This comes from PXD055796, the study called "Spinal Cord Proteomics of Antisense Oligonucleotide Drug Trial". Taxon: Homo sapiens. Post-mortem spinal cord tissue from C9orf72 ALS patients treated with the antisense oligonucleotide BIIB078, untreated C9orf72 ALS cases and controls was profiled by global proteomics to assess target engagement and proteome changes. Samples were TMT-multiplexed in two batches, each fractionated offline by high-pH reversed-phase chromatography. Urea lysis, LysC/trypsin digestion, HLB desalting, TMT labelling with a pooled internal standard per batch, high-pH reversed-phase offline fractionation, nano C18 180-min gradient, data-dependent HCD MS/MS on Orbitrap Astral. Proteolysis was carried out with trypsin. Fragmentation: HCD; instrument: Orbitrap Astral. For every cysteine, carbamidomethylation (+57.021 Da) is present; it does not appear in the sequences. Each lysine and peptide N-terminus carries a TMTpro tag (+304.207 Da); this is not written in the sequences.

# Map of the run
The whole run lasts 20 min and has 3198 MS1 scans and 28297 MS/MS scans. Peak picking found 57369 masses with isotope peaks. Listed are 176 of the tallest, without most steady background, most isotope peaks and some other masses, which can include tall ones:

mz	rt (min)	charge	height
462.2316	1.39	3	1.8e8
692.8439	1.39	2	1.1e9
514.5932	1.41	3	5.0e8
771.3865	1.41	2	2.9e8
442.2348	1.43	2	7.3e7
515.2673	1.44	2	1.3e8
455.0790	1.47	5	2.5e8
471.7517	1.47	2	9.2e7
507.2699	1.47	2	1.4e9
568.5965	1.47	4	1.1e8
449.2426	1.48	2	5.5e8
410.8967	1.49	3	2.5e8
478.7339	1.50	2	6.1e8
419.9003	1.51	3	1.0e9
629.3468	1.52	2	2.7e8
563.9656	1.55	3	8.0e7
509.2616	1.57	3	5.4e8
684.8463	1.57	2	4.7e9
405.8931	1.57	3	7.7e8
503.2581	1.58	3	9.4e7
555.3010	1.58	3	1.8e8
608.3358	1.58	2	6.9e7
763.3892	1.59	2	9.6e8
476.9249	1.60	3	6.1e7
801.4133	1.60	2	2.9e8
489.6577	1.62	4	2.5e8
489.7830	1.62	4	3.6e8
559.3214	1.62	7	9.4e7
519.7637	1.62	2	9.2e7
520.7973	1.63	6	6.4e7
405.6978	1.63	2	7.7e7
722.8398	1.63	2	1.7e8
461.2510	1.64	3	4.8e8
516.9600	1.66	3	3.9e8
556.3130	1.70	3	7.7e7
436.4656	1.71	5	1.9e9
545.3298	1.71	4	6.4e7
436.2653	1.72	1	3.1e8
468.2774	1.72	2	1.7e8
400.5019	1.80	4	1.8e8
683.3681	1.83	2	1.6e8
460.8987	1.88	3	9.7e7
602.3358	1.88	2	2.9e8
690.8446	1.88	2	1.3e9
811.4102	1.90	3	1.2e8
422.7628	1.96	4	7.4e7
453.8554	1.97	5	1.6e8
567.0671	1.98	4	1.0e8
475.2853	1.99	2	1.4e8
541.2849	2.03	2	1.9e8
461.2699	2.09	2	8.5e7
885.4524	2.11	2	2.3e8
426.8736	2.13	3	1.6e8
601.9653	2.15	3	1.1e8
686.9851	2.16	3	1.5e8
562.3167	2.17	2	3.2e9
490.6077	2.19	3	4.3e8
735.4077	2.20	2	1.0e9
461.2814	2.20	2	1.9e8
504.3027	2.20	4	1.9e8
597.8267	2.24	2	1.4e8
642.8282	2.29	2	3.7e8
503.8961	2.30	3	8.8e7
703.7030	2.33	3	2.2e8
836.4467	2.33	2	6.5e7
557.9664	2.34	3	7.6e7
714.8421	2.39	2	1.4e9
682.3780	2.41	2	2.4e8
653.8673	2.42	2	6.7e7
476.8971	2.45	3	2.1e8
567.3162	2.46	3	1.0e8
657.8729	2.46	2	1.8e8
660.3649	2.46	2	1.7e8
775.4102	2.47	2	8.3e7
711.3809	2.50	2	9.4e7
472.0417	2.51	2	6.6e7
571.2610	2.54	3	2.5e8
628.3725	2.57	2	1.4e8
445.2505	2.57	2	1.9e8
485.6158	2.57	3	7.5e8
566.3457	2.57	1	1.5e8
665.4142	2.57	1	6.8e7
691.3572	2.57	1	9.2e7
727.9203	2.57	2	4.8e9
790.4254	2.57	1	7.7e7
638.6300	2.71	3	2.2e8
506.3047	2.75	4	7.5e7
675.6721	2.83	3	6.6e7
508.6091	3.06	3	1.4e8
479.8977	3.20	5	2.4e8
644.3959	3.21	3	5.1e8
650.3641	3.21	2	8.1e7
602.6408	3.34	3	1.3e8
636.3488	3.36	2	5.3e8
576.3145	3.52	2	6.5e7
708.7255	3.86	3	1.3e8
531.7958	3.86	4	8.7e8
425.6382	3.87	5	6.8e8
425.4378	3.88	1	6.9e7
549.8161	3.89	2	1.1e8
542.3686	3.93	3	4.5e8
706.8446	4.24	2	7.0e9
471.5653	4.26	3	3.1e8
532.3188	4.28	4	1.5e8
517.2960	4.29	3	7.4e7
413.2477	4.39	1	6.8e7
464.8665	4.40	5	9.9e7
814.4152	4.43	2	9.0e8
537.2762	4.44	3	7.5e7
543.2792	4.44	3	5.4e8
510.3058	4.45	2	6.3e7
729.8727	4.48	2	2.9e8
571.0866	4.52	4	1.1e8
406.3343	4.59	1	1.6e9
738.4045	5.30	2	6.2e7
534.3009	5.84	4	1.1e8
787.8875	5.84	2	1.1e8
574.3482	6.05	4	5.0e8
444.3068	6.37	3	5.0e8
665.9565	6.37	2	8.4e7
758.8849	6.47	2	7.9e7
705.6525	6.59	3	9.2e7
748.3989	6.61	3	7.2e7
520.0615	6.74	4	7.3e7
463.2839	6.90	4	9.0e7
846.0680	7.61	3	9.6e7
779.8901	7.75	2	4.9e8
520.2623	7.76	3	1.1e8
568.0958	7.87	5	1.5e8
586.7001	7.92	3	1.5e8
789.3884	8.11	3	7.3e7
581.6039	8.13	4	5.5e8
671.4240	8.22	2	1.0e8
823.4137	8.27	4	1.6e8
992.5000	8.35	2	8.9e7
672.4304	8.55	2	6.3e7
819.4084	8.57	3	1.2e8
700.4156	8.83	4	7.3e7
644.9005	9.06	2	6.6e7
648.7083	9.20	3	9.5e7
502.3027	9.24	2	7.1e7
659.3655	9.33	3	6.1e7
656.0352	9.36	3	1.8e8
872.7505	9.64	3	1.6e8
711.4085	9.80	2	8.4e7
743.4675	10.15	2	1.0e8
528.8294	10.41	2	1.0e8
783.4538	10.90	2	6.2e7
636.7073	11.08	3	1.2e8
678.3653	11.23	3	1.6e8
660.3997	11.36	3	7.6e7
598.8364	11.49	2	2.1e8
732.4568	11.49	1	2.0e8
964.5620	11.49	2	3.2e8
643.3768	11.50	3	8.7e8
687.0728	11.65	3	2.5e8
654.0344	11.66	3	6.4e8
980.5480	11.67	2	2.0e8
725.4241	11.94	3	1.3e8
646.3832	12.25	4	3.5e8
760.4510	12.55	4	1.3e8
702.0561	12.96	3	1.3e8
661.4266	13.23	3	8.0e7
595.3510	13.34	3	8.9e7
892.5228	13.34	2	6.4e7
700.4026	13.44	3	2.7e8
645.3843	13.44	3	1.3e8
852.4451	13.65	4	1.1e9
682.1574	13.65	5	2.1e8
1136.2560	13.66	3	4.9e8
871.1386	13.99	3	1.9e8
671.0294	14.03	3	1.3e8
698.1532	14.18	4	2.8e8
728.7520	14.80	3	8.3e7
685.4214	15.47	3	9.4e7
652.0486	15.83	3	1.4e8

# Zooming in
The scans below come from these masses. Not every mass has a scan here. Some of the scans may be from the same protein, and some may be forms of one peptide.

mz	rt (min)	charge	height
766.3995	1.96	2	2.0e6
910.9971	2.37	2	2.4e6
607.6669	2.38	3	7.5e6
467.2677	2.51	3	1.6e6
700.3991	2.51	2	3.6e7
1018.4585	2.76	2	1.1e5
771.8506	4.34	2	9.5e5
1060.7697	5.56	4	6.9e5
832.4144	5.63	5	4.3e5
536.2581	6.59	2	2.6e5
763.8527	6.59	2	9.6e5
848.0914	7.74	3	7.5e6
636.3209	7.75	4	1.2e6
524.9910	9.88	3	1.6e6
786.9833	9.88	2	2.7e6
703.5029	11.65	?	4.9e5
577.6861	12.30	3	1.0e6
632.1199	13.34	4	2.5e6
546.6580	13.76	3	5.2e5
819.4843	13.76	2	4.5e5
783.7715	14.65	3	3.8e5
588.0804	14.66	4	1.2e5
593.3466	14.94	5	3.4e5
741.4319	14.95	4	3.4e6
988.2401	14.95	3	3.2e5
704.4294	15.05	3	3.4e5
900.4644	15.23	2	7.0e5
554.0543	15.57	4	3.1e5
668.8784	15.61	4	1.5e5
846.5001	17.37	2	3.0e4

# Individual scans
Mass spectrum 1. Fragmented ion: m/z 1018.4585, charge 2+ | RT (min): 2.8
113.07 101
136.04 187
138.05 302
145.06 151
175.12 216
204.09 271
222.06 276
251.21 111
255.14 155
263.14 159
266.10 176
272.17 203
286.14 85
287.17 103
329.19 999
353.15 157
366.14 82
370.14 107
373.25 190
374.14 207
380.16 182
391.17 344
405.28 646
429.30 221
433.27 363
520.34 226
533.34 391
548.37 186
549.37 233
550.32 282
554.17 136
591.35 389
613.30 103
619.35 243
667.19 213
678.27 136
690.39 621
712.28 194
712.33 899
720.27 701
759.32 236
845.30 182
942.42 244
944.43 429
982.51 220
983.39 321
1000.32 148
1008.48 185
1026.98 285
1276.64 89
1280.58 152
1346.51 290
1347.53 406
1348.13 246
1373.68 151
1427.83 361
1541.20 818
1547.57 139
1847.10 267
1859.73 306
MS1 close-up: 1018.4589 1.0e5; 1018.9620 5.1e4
Best match: QWAPCNSEGEEDGPR (prob. 99%)
Explained peaks: y1 175.12; y2 272.17; y3 329.19; y7 759.32; y12 1346.51; b1 433.27; b2 619.35; b3 690.39; y2-NH3 255.14; a1 405.28; a2 591.35; y12 M+1 1347.53

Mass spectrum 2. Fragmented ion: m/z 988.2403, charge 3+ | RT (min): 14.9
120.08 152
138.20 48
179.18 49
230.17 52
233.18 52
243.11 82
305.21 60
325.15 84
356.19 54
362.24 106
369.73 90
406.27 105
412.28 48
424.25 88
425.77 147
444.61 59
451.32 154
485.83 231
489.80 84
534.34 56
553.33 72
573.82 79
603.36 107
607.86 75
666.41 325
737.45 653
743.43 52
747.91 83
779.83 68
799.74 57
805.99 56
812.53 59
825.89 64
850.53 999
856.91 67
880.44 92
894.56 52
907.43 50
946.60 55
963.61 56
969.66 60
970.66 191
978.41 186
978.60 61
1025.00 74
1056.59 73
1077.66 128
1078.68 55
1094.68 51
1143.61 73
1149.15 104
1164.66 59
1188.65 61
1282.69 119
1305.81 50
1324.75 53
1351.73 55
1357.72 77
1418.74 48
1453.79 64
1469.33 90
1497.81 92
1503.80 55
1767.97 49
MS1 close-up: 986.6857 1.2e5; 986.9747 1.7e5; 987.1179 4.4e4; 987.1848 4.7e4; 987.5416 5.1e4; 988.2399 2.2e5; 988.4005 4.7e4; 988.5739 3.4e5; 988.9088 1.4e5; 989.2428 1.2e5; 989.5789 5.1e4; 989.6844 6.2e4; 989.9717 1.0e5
Best match: TFLALINQVFPAEEDSKK (prob. 99%)
Explained peaks: y1 451.32; y3 970.66; y3++ 485.83; y5++ 607.86; y15++ 1149.15; b1 406.27; b2 553.33; b3 666.41; b4 737.45; b5 850.53; b6 963.61; b7 1077.66; y4-H2O++ 534.34; y8-NH3++ 747.91; internal NQ 243.11; Imm-F 120.08; intact tag 305.21

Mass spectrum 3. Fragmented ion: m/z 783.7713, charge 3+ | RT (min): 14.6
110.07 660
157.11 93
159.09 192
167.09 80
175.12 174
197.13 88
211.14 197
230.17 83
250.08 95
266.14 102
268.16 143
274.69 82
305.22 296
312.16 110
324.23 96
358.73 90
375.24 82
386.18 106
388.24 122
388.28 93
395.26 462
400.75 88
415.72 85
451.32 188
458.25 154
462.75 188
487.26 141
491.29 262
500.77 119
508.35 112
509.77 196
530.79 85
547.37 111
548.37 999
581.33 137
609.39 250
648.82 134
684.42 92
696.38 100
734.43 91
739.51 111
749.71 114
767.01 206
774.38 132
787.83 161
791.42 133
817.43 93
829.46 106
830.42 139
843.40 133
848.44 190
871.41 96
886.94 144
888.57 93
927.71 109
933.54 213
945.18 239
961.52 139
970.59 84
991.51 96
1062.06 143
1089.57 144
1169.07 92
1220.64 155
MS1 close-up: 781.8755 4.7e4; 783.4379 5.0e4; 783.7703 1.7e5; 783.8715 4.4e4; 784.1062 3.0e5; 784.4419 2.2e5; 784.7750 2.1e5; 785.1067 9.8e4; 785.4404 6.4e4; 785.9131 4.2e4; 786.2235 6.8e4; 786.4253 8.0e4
Best match: WWNGIGAVLDFTHPK (prob. 99%)
Explained peaks: y1 451.32; y2 548.37; y2++ 274.69; y5 933.54; y7++ 581.33; b1 491.29; b3 791.42; b4 848.44; b5 961.52; b7 1089.57; b3-NH3 774.38; b4-H2O 830.42; internal FTH 386.18; Imm-H 110.07; Imm-W 159.09

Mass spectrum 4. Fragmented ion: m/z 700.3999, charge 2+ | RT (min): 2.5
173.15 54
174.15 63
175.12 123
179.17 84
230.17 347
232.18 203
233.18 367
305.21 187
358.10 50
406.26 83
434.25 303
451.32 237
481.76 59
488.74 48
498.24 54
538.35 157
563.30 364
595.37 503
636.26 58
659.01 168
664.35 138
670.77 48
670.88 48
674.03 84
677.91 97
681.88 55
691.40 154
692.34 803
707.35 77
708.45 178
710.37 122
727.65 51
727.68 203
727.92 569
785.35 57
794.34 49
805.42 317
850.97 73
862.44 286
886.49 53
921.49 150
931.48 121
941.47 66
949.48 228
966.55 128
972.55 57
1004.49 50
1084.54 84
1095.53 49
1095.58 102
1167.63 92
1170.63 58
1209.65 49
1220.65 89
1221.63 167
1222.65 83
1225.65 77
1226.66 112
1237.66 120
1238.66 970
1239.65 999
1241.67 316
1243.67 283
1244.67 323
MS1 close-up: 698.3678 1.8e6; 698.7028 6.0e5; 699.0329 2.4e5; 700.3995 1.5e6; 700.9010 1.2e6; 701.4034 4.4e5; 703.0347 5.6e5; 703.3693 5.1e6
Best match: EEELGSK (prob. 99%)
Explained peaks: y1 451.32; y2 538.35; y3 595.37; y4 708.45; y6 966.55; b1 434.25; b2 563.30; b3 692.34; b4 805.42; b5 862.44; b6 949.48; b6-H2O 931.48; a1 406.26; a3 664.35; precursor-H2O++ 691.40; intact tag 305.21

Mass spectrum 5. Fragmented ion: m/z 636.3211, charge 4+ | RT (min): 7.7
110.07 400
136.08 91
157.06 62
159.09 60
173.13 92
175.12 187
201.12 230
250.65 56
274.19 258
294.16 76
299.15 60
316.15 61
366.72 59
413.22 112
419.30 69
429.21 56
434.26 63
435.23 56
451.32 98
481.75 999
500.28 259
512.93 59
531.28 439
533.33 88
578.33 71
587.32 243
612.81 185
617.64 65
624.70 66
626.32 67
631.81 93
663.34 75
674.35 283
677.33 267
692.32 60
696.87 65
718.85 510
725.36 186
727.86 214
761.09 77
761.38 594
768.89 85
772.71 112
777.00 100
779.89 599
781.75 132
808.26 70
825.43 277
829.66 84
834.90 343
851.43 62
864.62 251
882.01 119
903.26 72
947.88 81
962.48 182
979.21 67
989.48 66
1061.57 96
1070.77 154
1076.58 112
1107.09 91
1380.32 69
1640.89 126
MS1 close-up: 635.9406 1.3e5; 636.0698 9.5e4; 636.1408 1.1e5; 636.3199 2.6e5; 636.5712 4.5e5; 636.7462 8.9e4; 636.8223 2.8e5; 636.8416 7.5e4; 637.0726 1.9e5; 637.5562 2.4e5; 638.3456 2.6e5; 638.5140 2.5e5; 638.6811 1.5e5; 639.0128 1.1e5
Best match: EVYEHVYETVDISSSPEVR (prob. 99%)
Explained peaks: y1 175.12; y2 274.19; y4 500.28; y4++ 250.65; y5 587.32; y5++ 294.16; y6 674.35; y7 761.38; y9 989.48; b1 434.26; b2 533.33; b4 825.43; b5 962.48; b5++ 481.75; b6 1061.57; b6++ 531.28; b7++ 612.81; b8++ 677.33; b9++ 727.86; b11++ 834.90; b9-H2O++ 718.85; precursor-H2O++++ 631.81; internal TV-CO 173.13; internal TV 201.12; internal TVD 316.15; Imm-H 110.07; Imm-Y 136.08

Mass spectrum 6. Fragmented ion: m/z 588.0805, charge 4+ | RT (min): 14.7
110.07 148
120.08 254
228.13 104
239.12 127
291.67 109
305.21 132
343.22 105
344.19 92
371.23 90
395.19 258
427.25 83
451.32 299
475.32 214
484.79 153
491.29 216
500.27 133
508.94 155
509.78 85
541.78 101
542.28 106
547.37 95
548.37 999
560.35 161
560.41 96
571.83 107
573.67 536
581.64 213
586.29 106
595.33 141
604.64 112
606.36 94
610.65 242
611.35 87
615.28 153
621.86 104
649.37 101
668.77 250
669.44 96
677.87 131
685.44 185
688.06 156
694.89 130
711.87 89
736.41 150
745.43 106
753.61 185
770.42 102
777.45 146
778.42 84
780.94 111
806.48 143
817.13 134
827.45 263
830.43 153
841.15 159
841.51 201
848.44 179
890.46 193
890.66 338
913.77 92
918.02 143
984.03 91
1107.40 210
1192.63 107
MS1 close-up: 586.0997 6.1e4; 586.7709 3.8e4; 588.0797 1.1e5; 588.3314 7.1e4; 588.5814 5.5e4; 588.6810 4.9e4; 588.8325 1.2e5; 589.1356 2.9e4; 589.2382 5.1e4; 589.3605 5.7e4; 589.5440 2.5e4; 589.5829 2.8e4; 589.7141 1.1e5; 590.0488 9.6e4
Same neutral mass as scan 3, at another charge and at about the same time. Recurring here: that scan's b1, b4, y1 and y2.
Best match: WWNGIGAVLDFTHPK (prob. 90%)
Explained peaks: y1 451.32; y2 548.37; y3 685.44; y3++ 343.22; y10++ 694.89; b1 491.29; b4 848.44; y8-H2O++ 621.86; b4-H2O 830.43; a2 649.37; internal GIG 228.13; Imm-H 110.07; Imm-F 120.08; intact tag 305.21

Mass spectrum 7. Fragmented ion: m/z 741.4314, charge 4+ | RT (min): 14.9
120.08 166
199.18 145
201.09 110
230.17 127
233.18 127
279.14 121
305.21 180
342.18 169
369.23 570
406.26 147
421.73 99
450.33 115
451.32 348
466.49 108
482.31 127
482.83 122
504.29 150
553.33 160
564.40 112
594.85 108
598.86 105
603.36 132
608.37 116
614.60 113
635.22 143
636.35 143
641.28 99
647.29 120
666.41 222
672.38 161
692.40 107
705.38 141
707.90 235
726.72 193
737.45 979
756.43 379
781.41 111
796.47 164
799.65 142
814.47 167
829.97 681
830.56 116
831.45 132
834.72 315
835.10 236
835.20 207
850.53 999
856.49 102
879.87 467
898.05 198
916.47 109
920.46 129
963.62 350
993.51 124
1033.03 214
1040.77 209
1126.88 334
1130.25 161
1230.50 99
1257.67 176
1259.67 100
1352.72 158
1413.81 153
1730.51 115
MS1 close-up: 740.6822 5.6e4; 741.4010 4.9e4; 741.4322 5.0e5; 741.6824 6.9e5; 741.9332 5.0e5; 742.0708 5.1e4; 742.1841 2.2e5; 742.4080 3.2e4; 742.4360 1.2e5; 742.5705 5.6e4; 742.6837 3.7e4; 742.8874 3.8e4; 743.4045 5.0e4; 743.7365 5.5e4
Same neutral mass as scan 2, at another charge and at about the same time. The peaks in common include that scan's b1, b2, b3, b4, b5, b6 and y1.
Best match: TFLALINQVFPAEEDSKK (prob. 99%)
Explained peaks: y1 451.32; y6++ 672.38; y7++ 707.90; y8++ 756.43; y9++ 829.97; b1 406.26; b2 553.33; b3 666.41; b4 737.45; b5 850.53; b6 963.62; y5-H2O++ 598.86; internal NQV 342.18; Imm-F 120.08; intact tag 305.21

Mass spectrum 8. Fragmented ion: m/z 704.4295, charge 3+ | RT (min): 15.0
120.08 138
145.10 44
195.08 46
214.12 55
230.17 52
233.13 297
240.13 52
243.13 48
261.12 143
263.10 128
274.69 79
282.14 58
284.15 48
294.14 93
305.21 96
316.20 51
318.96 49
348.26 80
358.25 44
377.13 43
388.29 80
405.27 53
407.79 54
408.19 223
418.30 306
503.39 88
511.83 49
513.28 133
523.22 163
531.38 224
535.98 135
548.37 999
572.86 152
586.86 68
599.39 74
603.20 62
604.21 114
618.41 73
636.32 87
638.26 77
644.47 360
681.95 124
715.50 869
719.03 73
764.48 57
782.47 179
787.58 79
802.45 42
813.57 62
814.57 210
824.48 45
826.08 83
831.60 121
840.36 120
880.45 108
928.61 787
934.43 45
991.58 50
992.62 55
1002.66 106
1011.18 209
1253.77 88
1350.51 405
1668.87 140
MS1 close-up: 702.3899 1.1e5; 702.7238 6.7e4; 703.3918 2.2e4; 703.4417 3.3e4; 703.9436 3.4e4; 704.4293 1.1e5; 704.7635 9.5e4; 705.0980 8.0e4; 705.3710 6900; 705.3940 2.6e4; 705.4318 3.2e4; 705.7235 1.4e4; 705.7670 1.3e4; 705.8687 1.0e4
Best match: ILIAVNPYFDIPK (prob. 99%)
Explained peaks: y2 548.37; y2++ 274.69; b1 418.30; b2 531.38; b3 644.47; b4 715.50; b5 814.57; b6 928.61; a2 503.39; internal VN 214.12; internal PY-CO 233.13; internal PY 261.12; internal FD 263.10; internal PYF 408.19; internal PYFD 523.22; Imm-F 120.08; intact tag 305.21

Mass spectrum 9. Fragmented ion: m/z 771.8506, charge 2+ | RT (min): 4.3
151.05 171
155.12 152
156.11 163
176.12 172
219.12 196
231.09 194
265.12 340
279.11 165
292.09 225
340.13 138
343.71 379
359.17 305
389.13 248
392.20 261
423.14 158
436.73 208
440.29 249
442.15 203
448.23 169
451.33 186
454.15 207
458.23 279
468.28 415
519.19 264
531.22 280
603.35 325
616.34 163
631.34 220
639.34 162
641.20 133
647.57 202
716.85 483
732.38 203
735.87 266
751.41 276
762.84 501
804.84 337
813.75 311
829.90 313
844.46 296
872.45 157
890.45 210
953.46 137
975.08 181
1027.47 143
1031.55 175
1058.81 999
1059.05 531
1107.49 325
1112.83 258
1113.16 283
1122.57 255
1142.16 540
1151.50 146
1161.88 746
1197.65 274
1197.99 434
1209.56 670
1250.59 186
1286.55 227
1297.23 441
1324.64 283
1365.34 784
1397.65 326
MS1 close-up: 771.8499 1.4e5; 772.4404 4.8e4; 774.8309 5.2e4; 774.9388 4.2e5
Best match: YYTSASGDEM(ox)V (prob. 55%)
Explained peaks: y2 265.12; b1 468.28; b2 631.34; b3 732.38; b5 890.45; b5-H2O 872.45; precursor-H2O++ 762.84

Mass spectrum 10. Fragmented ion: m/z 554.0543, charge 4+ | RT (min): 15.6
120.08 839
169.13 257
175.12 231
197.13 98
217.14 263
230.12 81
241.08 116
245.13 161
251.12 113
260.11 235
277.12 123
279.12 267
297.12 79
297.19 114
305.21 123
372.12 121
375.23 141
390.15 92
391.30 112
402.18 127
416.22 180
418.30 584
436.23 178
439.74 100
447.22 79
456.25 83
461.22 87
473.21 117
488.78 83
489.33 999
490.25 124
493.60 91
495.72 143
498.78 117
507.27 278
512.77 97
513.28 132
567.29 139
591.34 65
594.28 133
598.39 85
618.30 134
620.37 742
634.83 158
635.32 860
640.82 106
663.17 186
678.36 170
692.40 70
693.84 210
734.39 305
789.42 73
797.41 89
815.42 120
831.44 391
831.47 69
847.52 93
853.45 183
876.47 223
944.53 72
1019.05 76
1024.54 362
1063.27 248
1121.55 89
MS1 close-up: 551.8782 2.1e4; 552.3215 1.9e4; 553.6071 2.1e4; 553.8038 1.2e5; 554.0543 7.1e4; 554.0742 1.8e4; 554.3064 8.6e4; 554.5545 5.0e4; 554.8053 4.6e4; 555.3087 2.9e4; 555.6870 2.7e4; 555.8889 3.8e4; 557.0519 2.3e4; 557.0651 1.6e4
Best match: LAMQEFMILPVGAANFR picked at isotope +1 (prob. 99%)
Explained peaks: y1 175.12; y3 436.23; y4 507.27; y6 635.32; y7 734.39; y8 831.44; y8++ 416.22; y9 944.53; b1 418.30; b2 489.33; b3 620.37; b6 1024.54; y6-NH3 618.30; internal PV-CO 169.13; internal PV 197.13; internal MI-CO 217.14; internal MI 245.13; internal FM-CO 251.12; internal EF 277.12; internal FM 279.12; Imm-F 120.08; intact tag 305.21

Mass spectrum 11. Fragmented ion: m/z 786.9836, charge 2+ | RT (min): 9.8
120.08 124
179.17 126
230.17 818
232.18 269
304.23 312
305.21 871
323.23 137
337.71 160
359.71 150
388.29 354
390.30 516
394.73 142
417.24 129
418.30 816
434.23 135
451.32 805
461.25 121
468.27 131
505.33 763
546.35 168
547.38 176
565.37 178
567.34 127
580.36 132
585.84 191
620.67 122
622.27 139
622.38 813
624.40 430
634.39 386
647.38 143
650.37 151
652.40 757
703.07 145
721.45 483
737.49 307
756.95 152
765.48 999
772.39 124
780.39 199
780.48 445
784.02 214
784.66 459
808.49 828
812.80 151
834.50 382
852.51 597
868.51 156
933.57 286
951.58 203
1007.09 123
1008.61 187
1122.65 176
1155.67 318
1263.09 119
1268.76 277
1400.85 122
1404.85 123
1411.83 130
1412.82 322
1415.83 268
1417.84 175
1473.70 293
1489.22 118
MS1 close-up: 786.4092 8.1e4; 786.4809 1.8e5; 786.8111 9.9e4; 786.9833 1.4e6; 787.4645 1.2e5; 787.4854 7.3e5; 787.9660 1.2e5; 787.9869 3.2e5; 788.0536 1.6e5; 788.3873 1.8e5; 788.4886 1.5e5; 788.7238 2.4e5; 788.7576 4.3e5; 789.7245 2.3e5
Best match: LSFISVGNK (prob. 99%)
Explained peaks: y1 451.32; y2 565.37; y3 622.38; y4 721.45; y5 808.49; y8 1155.67; b1 418.30; b2 505.33; b3 652.40; b4 765.48; b5 852.51; b6 951.58; b7 1008.61; b8 1122.65; b3-H2O 634.39; b5-H2O 834.50; b6-H2O 933.57; a1 390.30; a3 624.40; a4 737.49; Imm-F 120.08; intact tag 305.21

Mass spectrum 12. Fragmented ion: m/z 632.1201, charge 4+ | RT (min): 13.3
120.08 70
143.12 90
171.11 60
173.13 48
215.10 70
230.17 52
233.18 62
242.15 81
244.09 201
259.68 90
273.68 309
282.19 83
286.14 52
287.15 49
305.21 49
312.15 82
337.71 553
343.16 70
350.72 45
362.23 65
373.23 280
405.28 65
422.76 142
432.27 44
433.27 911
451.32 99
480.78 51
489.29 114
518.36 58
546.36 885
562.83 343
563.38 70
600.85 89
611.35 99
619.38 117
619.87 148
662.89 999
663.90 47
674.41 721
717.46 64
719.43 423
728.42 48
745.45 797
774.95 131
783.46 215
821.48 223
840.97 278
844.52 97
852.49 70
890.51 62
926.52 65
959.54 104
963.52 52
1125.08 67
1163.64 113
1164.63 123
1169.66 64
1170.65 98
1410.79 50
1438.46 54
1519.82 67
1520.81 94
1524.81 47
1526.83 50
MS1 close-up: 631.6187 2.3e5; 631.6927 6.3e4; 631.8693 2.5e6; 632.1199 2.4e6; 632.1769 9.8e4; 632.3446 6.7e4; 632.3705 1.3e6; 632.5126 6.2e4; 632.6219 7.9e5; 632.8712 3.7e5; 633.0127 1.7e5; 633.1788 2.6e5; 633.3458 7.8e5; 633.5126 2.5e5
Best match: GALQAVDQLSLFRPLCK picked at isotope +1 (prob. 99%)
Explained peaks: y1 451.32; y2 611.35; y4 821.48; y5++ 489.29; y6++ 562.83; y7++ 619.38; y8++ 662.89; y9++ 719.43; y10++ 783.46; y11++ 840.97; y12++ 890.51; b1 362.23; b2 433.27; b3 546.36; b4 674.41; b5 745.45; b6 844.52; b7 959.54; b13++ 852.49; y5-NH3++ 480.78; y10-NH3++ 774.95; b5-NH3 728.42; a2 405.28; a3 518.36; a5 717.46; internal AV-CO 143.12; internal AV 171.11; internal VD 215.10; internal LQ 242.15; internal DQ 244.09; internal AVD 286.14; internal VDQ 343.16; Imm-F 120.08; intact tag 305.21; y7++ M+1 619.87

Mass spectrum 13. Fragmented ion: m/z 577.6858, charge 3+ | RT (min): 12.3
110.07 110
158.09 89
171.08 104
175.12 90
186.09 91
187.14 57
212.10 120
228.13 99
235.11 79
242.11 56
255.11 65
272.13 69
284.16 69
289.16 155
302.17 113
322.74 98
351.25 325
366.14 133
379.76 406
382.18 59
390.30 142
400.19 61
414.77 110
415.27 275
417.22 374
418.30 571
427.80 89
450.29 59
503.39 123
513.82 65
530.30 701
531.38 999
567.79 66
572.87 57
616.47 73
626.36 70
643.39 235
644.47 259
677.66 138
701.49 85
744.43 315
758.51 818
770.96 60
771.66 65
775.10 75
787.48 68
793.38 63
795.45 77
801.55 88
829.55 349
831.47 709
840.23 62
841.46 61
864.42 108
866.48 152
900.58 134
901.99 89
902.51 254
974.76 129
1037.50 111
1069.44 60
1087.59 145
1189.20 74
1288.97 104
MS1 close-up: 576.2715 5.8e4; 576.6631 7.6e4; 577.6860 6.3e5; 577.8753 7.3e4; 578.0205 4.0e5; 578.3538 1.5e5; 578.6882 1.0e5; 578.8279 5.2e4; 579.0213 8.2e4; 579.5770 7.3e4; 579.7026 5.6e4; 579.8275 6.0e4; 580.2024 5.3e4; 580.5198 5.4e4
Best match: LLLGGAASTLLQNR (prob. 99%)
Explained peaks: y1 175.12; y2 289.16; y3 417.22; y4 530.30; y5 643.39; y6 744.43; y7 831.47; y8 902.51; y11 1087.59; b1 418.30; b2 531.38; b3 644.47; b4 701.49; b5 758.51; b6 829.55; b7 900.58; y1-NH3 158.09; y2-NH3 272.13; y3-NH3 400.19; y5-NH3 626.36; a1 390.30; a2 503.39; a3 616.47; a6 801.55; internal GGA 186.09; internal LGG 228.13; internal STL-H2O 284.16; internal STL 302.17

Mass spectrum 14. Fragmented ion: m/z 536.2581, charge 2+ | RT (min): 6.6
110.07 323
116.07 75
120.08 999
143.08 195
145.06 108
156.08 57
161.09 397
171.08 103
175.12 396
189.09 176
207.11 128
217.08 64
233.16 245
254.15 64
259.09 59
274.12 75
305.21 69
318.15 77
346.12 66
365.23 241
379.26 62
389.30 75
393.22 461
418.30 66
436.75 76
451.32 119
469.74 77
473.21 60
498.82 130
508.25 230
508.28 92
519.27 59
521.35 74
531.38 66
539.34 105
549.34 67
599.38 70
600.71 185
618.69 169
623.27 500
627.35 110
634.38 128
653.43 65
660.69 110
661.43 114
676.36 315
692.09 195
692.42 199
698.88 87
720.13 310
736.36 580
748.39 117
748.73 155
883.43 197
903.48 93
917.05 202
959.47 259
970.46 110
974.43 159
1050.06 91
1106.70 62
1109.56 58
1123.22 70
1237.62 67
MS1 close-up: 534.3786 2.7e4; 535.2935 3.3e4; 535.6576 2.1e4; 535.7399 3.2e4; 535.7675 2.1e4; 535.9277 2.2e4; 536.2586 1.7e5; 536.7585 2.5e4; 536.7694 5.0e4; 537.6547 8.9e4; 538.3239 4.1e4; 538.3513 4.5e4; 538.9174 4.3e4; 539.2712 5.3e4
Best match: unidentified

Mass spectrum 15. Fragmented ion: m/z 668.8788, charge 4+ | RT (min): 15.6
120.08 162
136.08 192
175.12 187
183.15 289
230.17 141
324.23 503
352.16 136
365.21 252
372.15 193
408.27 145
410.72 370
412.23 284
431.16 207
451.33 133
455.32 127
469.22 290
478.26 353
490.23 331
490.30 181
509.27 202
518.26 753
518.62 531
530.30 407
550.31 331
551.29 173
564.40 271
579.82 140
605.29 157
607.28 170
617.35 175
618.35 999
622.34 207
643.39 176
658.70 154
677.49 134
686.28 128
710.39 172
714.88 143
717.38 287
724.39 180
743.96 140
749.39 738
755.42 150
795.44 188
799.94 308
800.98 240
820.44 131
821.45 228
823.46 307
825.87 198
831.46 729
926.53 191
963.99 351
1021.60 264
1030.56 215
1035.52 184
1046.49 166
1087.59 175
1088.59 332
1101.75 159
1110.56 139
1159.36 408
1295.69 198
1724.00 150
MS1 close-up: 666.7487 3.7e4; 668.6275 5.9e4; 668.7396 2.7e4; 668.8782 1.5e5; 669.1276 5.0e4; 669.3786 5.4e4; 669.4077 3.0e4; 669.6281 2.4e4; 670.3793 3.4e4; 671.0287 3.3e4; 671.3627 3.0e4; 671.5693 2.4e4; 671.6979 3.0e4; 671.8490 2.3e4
Best match: NAQMAQSPILLLGGAASTLLQNR picked at isotope +1 (prob. 99%)
Explained peaks: y1 175.12; y4 530.30; y5 643.39; y7 831.46; y10 1030.56; y11 1087.59; y17 1724.00; y18++ 926.53; b2 490.30; b3 618.35; b4 749.39; b5 820.44; b7 1035.52; internal PIL 324.23; y11 M+1 1088.59

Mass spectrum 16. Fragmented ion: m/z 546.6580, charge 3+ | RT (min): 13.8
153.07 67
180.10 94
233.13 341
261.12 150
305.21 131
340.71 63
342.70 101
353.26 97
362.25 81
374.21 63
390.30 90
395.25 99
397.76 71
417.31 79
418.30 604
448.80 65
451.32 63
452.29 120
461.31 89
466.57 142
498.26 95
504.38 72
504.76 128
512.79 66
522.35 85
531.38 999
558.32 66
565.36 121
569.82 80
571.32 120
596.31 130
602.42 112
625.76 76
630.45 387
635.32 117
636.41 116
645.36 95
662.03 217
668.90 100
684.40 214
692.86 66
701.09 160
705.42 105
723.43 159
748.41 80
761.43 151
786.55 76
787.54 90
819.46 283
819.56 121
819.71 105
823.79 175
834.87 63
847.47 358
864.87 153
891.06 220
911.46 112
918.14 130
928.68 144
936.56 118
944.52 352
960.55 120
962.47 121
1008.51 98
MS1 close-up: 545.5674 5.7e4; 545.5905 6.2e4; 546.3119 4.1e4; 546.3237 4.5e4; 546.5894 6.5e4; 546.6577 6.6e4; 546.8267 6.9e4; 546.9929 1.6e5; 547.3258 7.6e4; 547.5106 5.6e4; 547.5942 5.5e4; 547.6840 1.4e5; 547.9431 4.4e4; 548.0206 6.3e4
Best match: LLVPYLM(ox)EAIR (prob. 99%)
Explained peaks: y5 635.32; y6 748.41; y7 911.46; y8 1008.51; y8++ 504.76; b1 418.30; b2 531.38; b3 630.45; y5-CH4SO 571.32; y6-CH4SO 684.40; y7-CH4SO 847.47; y8-CH4SO 944.52; a1 390.30; internal PYL 374.21; intact tag 305.21

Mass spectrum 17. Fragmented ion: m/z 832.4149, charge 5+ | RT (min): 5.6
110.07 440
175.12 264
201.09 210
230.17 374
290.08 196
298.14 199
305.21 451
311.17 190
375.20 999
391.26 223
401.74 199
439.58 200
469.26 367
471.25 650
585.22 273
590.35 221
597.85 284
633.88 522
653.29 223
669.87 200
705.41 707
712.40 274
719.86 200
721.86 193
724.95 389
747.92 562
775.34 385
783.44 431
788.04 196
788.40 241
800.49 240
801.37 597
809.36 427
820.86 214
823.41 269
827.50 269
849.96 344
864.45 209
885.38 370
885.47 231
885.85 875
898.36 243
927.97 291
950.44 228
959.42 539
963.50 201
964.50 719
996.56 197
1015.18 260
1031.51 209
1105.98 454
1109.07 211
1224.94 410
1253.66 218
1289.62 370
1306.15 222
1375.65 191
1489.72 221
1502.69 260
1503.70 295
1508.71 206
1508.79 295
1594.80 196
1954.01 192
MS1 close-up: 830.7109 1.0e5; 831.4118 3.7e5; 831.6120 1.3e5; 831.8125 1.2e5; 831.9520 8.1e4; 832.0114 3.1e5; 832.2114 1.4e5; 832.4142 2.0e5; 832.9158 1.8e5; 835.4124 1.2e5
Best match: no peptide assigned

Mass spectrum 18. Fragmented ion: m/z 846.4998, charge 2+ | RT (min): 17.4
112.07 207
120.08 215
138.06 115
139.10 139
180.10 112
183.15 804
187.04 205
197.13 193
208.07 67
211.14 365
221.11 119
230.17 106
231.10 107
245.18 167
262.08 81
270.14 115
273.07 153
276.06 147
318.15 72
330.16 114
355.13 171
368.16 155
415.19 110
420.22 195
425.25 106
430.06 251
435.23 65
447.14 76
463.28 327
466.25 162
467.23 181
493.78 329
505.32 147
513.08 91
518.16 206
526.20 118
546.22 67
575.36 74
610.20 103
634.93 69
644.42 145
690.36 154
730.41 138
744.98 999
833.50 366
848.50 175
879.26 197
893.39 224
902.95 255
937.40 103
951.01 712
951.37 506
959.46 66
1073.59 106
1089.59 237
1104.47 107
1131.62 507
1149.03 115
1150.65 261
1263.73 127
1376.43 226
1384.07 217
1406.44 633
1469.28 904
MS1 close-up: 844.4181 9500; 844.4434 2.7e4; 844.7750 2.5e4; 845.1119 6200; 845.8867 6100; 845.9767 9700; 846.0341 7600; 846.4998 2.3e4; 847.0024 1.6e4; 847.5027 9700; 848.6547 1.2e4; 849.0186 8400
Best match: SALASVIM(ox)GLSPIL (prob. 30%)
Explained peaks: y2 245.18; b2 463.28; b6 833.50; b9 1150.65; b10 1263.73

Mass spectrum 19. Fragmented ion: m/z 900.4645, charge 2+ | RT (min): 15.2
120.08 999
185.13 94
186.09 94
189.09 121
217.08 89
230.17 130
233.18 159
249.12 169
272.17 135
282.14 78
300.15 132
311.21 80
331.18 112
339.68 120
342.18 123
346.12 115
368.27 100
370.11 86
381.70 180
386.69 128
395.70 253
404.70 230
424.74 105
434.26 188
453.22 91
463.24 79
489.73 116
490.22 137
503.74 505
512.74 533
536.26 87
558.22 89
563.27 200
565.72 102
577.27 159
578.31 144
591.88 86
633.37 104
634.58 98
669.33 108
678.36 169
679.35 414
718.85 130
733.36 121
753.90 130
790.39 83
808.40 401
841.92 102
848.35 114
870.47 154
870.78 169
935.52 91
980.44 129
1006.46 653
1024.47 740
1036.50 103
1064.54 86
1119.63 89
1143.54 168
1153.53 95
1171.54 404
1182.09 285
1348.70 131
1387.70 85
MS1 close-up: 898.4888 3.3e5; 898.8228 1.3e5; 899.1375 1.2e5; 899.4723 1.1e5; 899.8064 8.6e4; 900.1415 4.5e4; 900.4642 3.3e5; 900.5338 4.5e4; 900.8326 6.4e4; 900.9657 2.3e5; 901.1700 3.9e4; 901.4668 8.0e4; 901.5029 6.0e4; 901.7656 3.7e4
Best match: SGETEDTFIADLVV (prob. 75%)
Explained peaks: b3 578.31; b4 679.35; b5 808.40; b7 1024.47; b8 1171.54; b5-H2O 790.39; b7-H2O 1006.46; b8-H2O 1153.53; a8 1143.54; internal IAD 300.15; internal TED 346.12; Imm-F 120.08

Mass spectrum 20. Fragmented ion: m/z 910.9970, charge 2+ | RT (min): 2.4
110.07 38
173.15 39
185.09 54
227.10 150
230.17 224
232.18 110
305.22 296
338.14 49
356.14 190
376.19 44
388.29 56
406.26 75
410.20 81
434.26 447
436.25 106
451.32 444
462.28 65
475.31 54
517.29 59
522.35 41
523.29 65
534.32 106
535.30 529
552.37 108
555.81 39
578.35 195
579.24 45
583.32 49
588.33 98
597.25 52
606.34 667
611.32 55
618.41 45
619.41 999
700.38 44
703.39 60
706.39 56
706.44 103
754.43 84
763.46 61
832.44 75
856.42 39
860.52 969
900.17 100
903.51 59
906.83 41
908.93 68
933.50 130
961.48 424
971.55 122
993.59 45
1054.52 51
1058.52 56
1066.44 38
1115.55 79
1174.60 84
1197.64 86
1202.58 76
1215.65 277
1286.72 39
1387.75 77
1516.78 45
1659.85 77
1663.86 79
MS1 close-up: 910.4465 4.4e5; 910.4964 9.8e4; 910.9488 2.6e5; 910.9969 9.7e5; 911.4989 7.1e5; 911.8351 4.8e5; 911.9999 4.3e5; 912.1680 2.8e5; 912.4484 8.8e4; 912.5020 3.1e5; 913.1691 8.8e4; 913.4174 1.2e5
Best match: ETAPEEPGSPAK (prob. 99%)
Explained peaks: y1 451.32; y2 522.35; y3 619.41; y4 706.44; y5 763.46; y6 860.52; y9 1215.65; y11 1387.75; b1 434.26; b2 535.30; b3 606.34; b4 703.39; b5 832.44; b6 961.48; b7 1058.52; b8 1115.55; b9 1202.58; y7-H2O 971.55; y9-H2O 1197.64; b2-H2O 517.29; b3-H2O 588.33; a1 406.26; a3 578.35; internal SP 185.09; internal PE 227.10; internal PEE 356.14; internal PGSPA 410.20; internal PEEPGS 597.25; intact tag 305.22

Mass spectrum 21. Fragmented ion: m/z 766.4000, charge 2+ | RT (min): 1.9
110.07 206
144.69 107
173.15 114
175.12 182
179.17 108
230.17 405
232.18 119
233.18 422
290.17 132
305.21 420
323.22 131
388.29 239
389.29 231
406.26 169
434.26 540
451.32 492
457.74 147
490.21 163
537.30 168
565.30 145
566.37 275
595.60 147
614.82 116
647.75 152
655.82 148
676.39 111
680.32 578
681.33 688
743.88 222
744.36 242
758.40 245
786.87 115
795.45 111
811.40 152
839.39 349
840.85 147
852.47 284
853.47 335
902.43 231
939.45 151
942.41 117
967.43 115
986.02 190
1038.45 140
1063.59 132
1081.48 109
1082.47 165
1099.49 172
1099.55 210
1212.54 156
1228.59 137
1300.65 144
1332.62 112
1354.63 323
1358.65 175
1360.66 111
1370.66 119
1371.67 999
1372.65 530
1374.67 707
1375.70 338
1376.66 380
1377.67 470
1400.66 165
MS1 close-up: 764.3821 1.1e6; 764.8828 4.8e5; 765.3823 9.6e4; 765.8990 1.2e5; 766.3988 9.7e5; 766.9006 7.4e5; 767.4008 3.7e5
Best match: EMDGTENK (prob. 99%)
Explained peaks: y1 451.32; y4 795.45; y5 852.47; b1 434.26; b2 565.30; b3 680.32; b6 967.43; b7 1081.48; y3-H2O 676.39; a1 406.26; a2 537.30; intact tag 305.21

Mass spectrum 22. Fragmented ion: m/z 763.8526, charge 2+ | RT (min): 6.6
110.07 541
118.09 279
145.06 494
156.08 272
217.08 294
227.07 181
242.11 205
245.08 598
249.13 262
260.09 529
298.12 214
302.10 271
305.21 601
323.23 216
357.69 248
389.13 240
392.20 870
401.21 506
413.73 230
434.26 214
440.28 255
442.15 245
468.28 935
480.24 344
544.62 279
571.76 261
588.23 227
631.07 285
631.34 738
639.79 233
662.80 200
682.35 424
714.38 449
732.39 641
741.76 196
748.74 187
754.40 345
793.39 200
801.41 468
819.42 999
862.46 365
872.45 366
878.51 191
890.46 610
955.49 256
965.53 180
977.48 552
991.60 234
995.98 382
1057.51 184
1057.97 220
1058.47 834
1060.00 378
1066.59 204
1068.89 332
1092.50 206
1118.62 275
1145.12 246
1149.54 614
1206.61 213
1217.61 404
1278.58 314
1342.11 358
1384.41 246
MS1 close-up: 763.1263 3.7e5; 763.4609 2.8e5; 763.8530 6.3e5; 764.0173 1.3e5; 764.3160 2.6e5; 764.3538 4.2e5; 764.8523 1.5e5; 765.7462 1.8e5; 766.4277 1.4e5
Best match: YYTSASGDEMV (prob. 99%)
Explained peaks: y1 118.09; y2 249.13; b1 468.28; b2 631.34; b3 732.39; b4 819.42; b5 890.46; b6 977.48; b8 1149.54; b9 1278.58; b3-H2O 714.38; b4-H2O 801.41; b5-H2O 872.45; a1 440.28; a5 862.46; internal SGD 260.09; internal GDE 302.10; internal SGDE 389.13; intact tag 305.21

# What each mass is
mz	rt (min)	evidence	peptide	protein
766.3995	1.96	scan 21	EMDGTENK	ENO1
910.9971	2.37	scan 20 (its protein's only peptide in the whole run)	ETAPEEPGSPAK	ADD2 (rests on one peptide)
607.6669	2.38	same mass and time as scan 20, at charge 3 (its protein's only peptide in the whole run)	ETAPEEPGSPAK	ADD2 (rests on one peptide)
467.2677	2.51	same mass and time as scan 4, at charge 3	EEELGSK	ENO1
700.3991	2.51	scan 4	EEELGSK	ENO1
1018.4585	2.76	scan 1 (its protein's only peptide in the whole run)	QWAPCNSEGEEDGPR	PNMA8B (rests on one peptide)
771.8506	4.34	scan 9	YYTSASGDEM(ox)V (uncertain)	HSP90AA1, if the peptide is right
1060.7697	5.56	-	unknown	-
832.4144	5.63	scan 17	unknown	-
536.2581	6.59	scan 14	unknown	-
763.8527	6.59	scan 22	YYTSASGDEMV	HSP90AA1
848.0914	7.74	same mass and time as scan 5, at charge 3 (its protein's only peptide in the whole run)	EVYEHVYETVDISSSPEVR	LIN7C (rests on one peptide)
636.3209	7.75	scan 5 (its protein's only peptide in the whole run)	EVYEHVYETVDISSSPEVR	LIN7C (rests on one peptide)
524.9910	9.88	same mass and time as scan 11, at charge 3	LSFISVGNK	MYO6
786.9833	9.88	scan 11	LSFISVGNK	MYO6
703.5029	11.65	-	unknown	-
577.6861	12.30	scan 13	LLLGGAASTLLQNR	ILVBL
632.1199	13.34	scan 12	GALQAVDQLSLFRPLCK picked at isotope +1	ILVBL
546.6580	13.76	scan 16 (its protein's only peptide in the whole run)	LLVPYLM(ox)EAIR	HADH (rests on one peptide)
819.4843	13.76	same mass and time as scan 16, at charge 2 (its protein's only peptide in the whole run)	LLVPYLM(ox)EAIR	HADH (rests on one peptide)
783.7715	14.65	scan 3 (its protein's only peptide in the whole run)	WWNGIGAVLDFTHPK	MYORG (rests on one peptide)
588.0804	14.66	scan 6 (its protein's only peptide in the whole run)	WWNGIGAVLDFTHPK	MYORG (rests on one peptide)
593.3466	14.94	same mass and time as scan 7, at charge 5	TFLALINQVFPAEEDSKK	MYO6
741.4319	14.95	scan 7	TFLALINQVFPAEEDSKK	MYO6
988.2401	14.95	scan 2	TFLALINQVFPAEEDSKK	MYO6
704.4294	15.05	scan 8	ILIAVNPYFDIPK	MYO6
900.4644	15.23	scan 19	SGETEDTFIADLVV (uncertain)	ENO1 (or a close relative), if the peptide is right
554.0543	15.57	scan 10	LAMQEFMILPVGAANFR picked at isotope +1	ENO1
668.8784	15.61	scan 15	NAQMAQSPILLLGGAASTLLQNR picked at isotope +1	ILVBL
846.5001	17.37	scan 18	SALASVIM(ox)GLSPIL (only a guess)	PPP2R1A, if the peptide is right

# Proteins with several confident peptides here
- Scans 2, 7, 8 and 11: 3 peptides of Unconventional myosin-VI (MYO6, Q9UM54). These scans cover residues 40-57, 93-105 and 638-646 of its 1294 residues.
- Scans 4, 10 and 21: 3 peptides of Alpha-enolase (ENO1, P06733). These scans cover residues 96-103, 163-179 and 414-420 of its 434 residues. Scan 19 may belong here too.
- Scans 12, 13 and 15: 3 peptides of 2-hydroxyacyl-CoA lyase 2 (ILVBL, A1L0T0). These scans cover residues 135-174 of its 632 residues.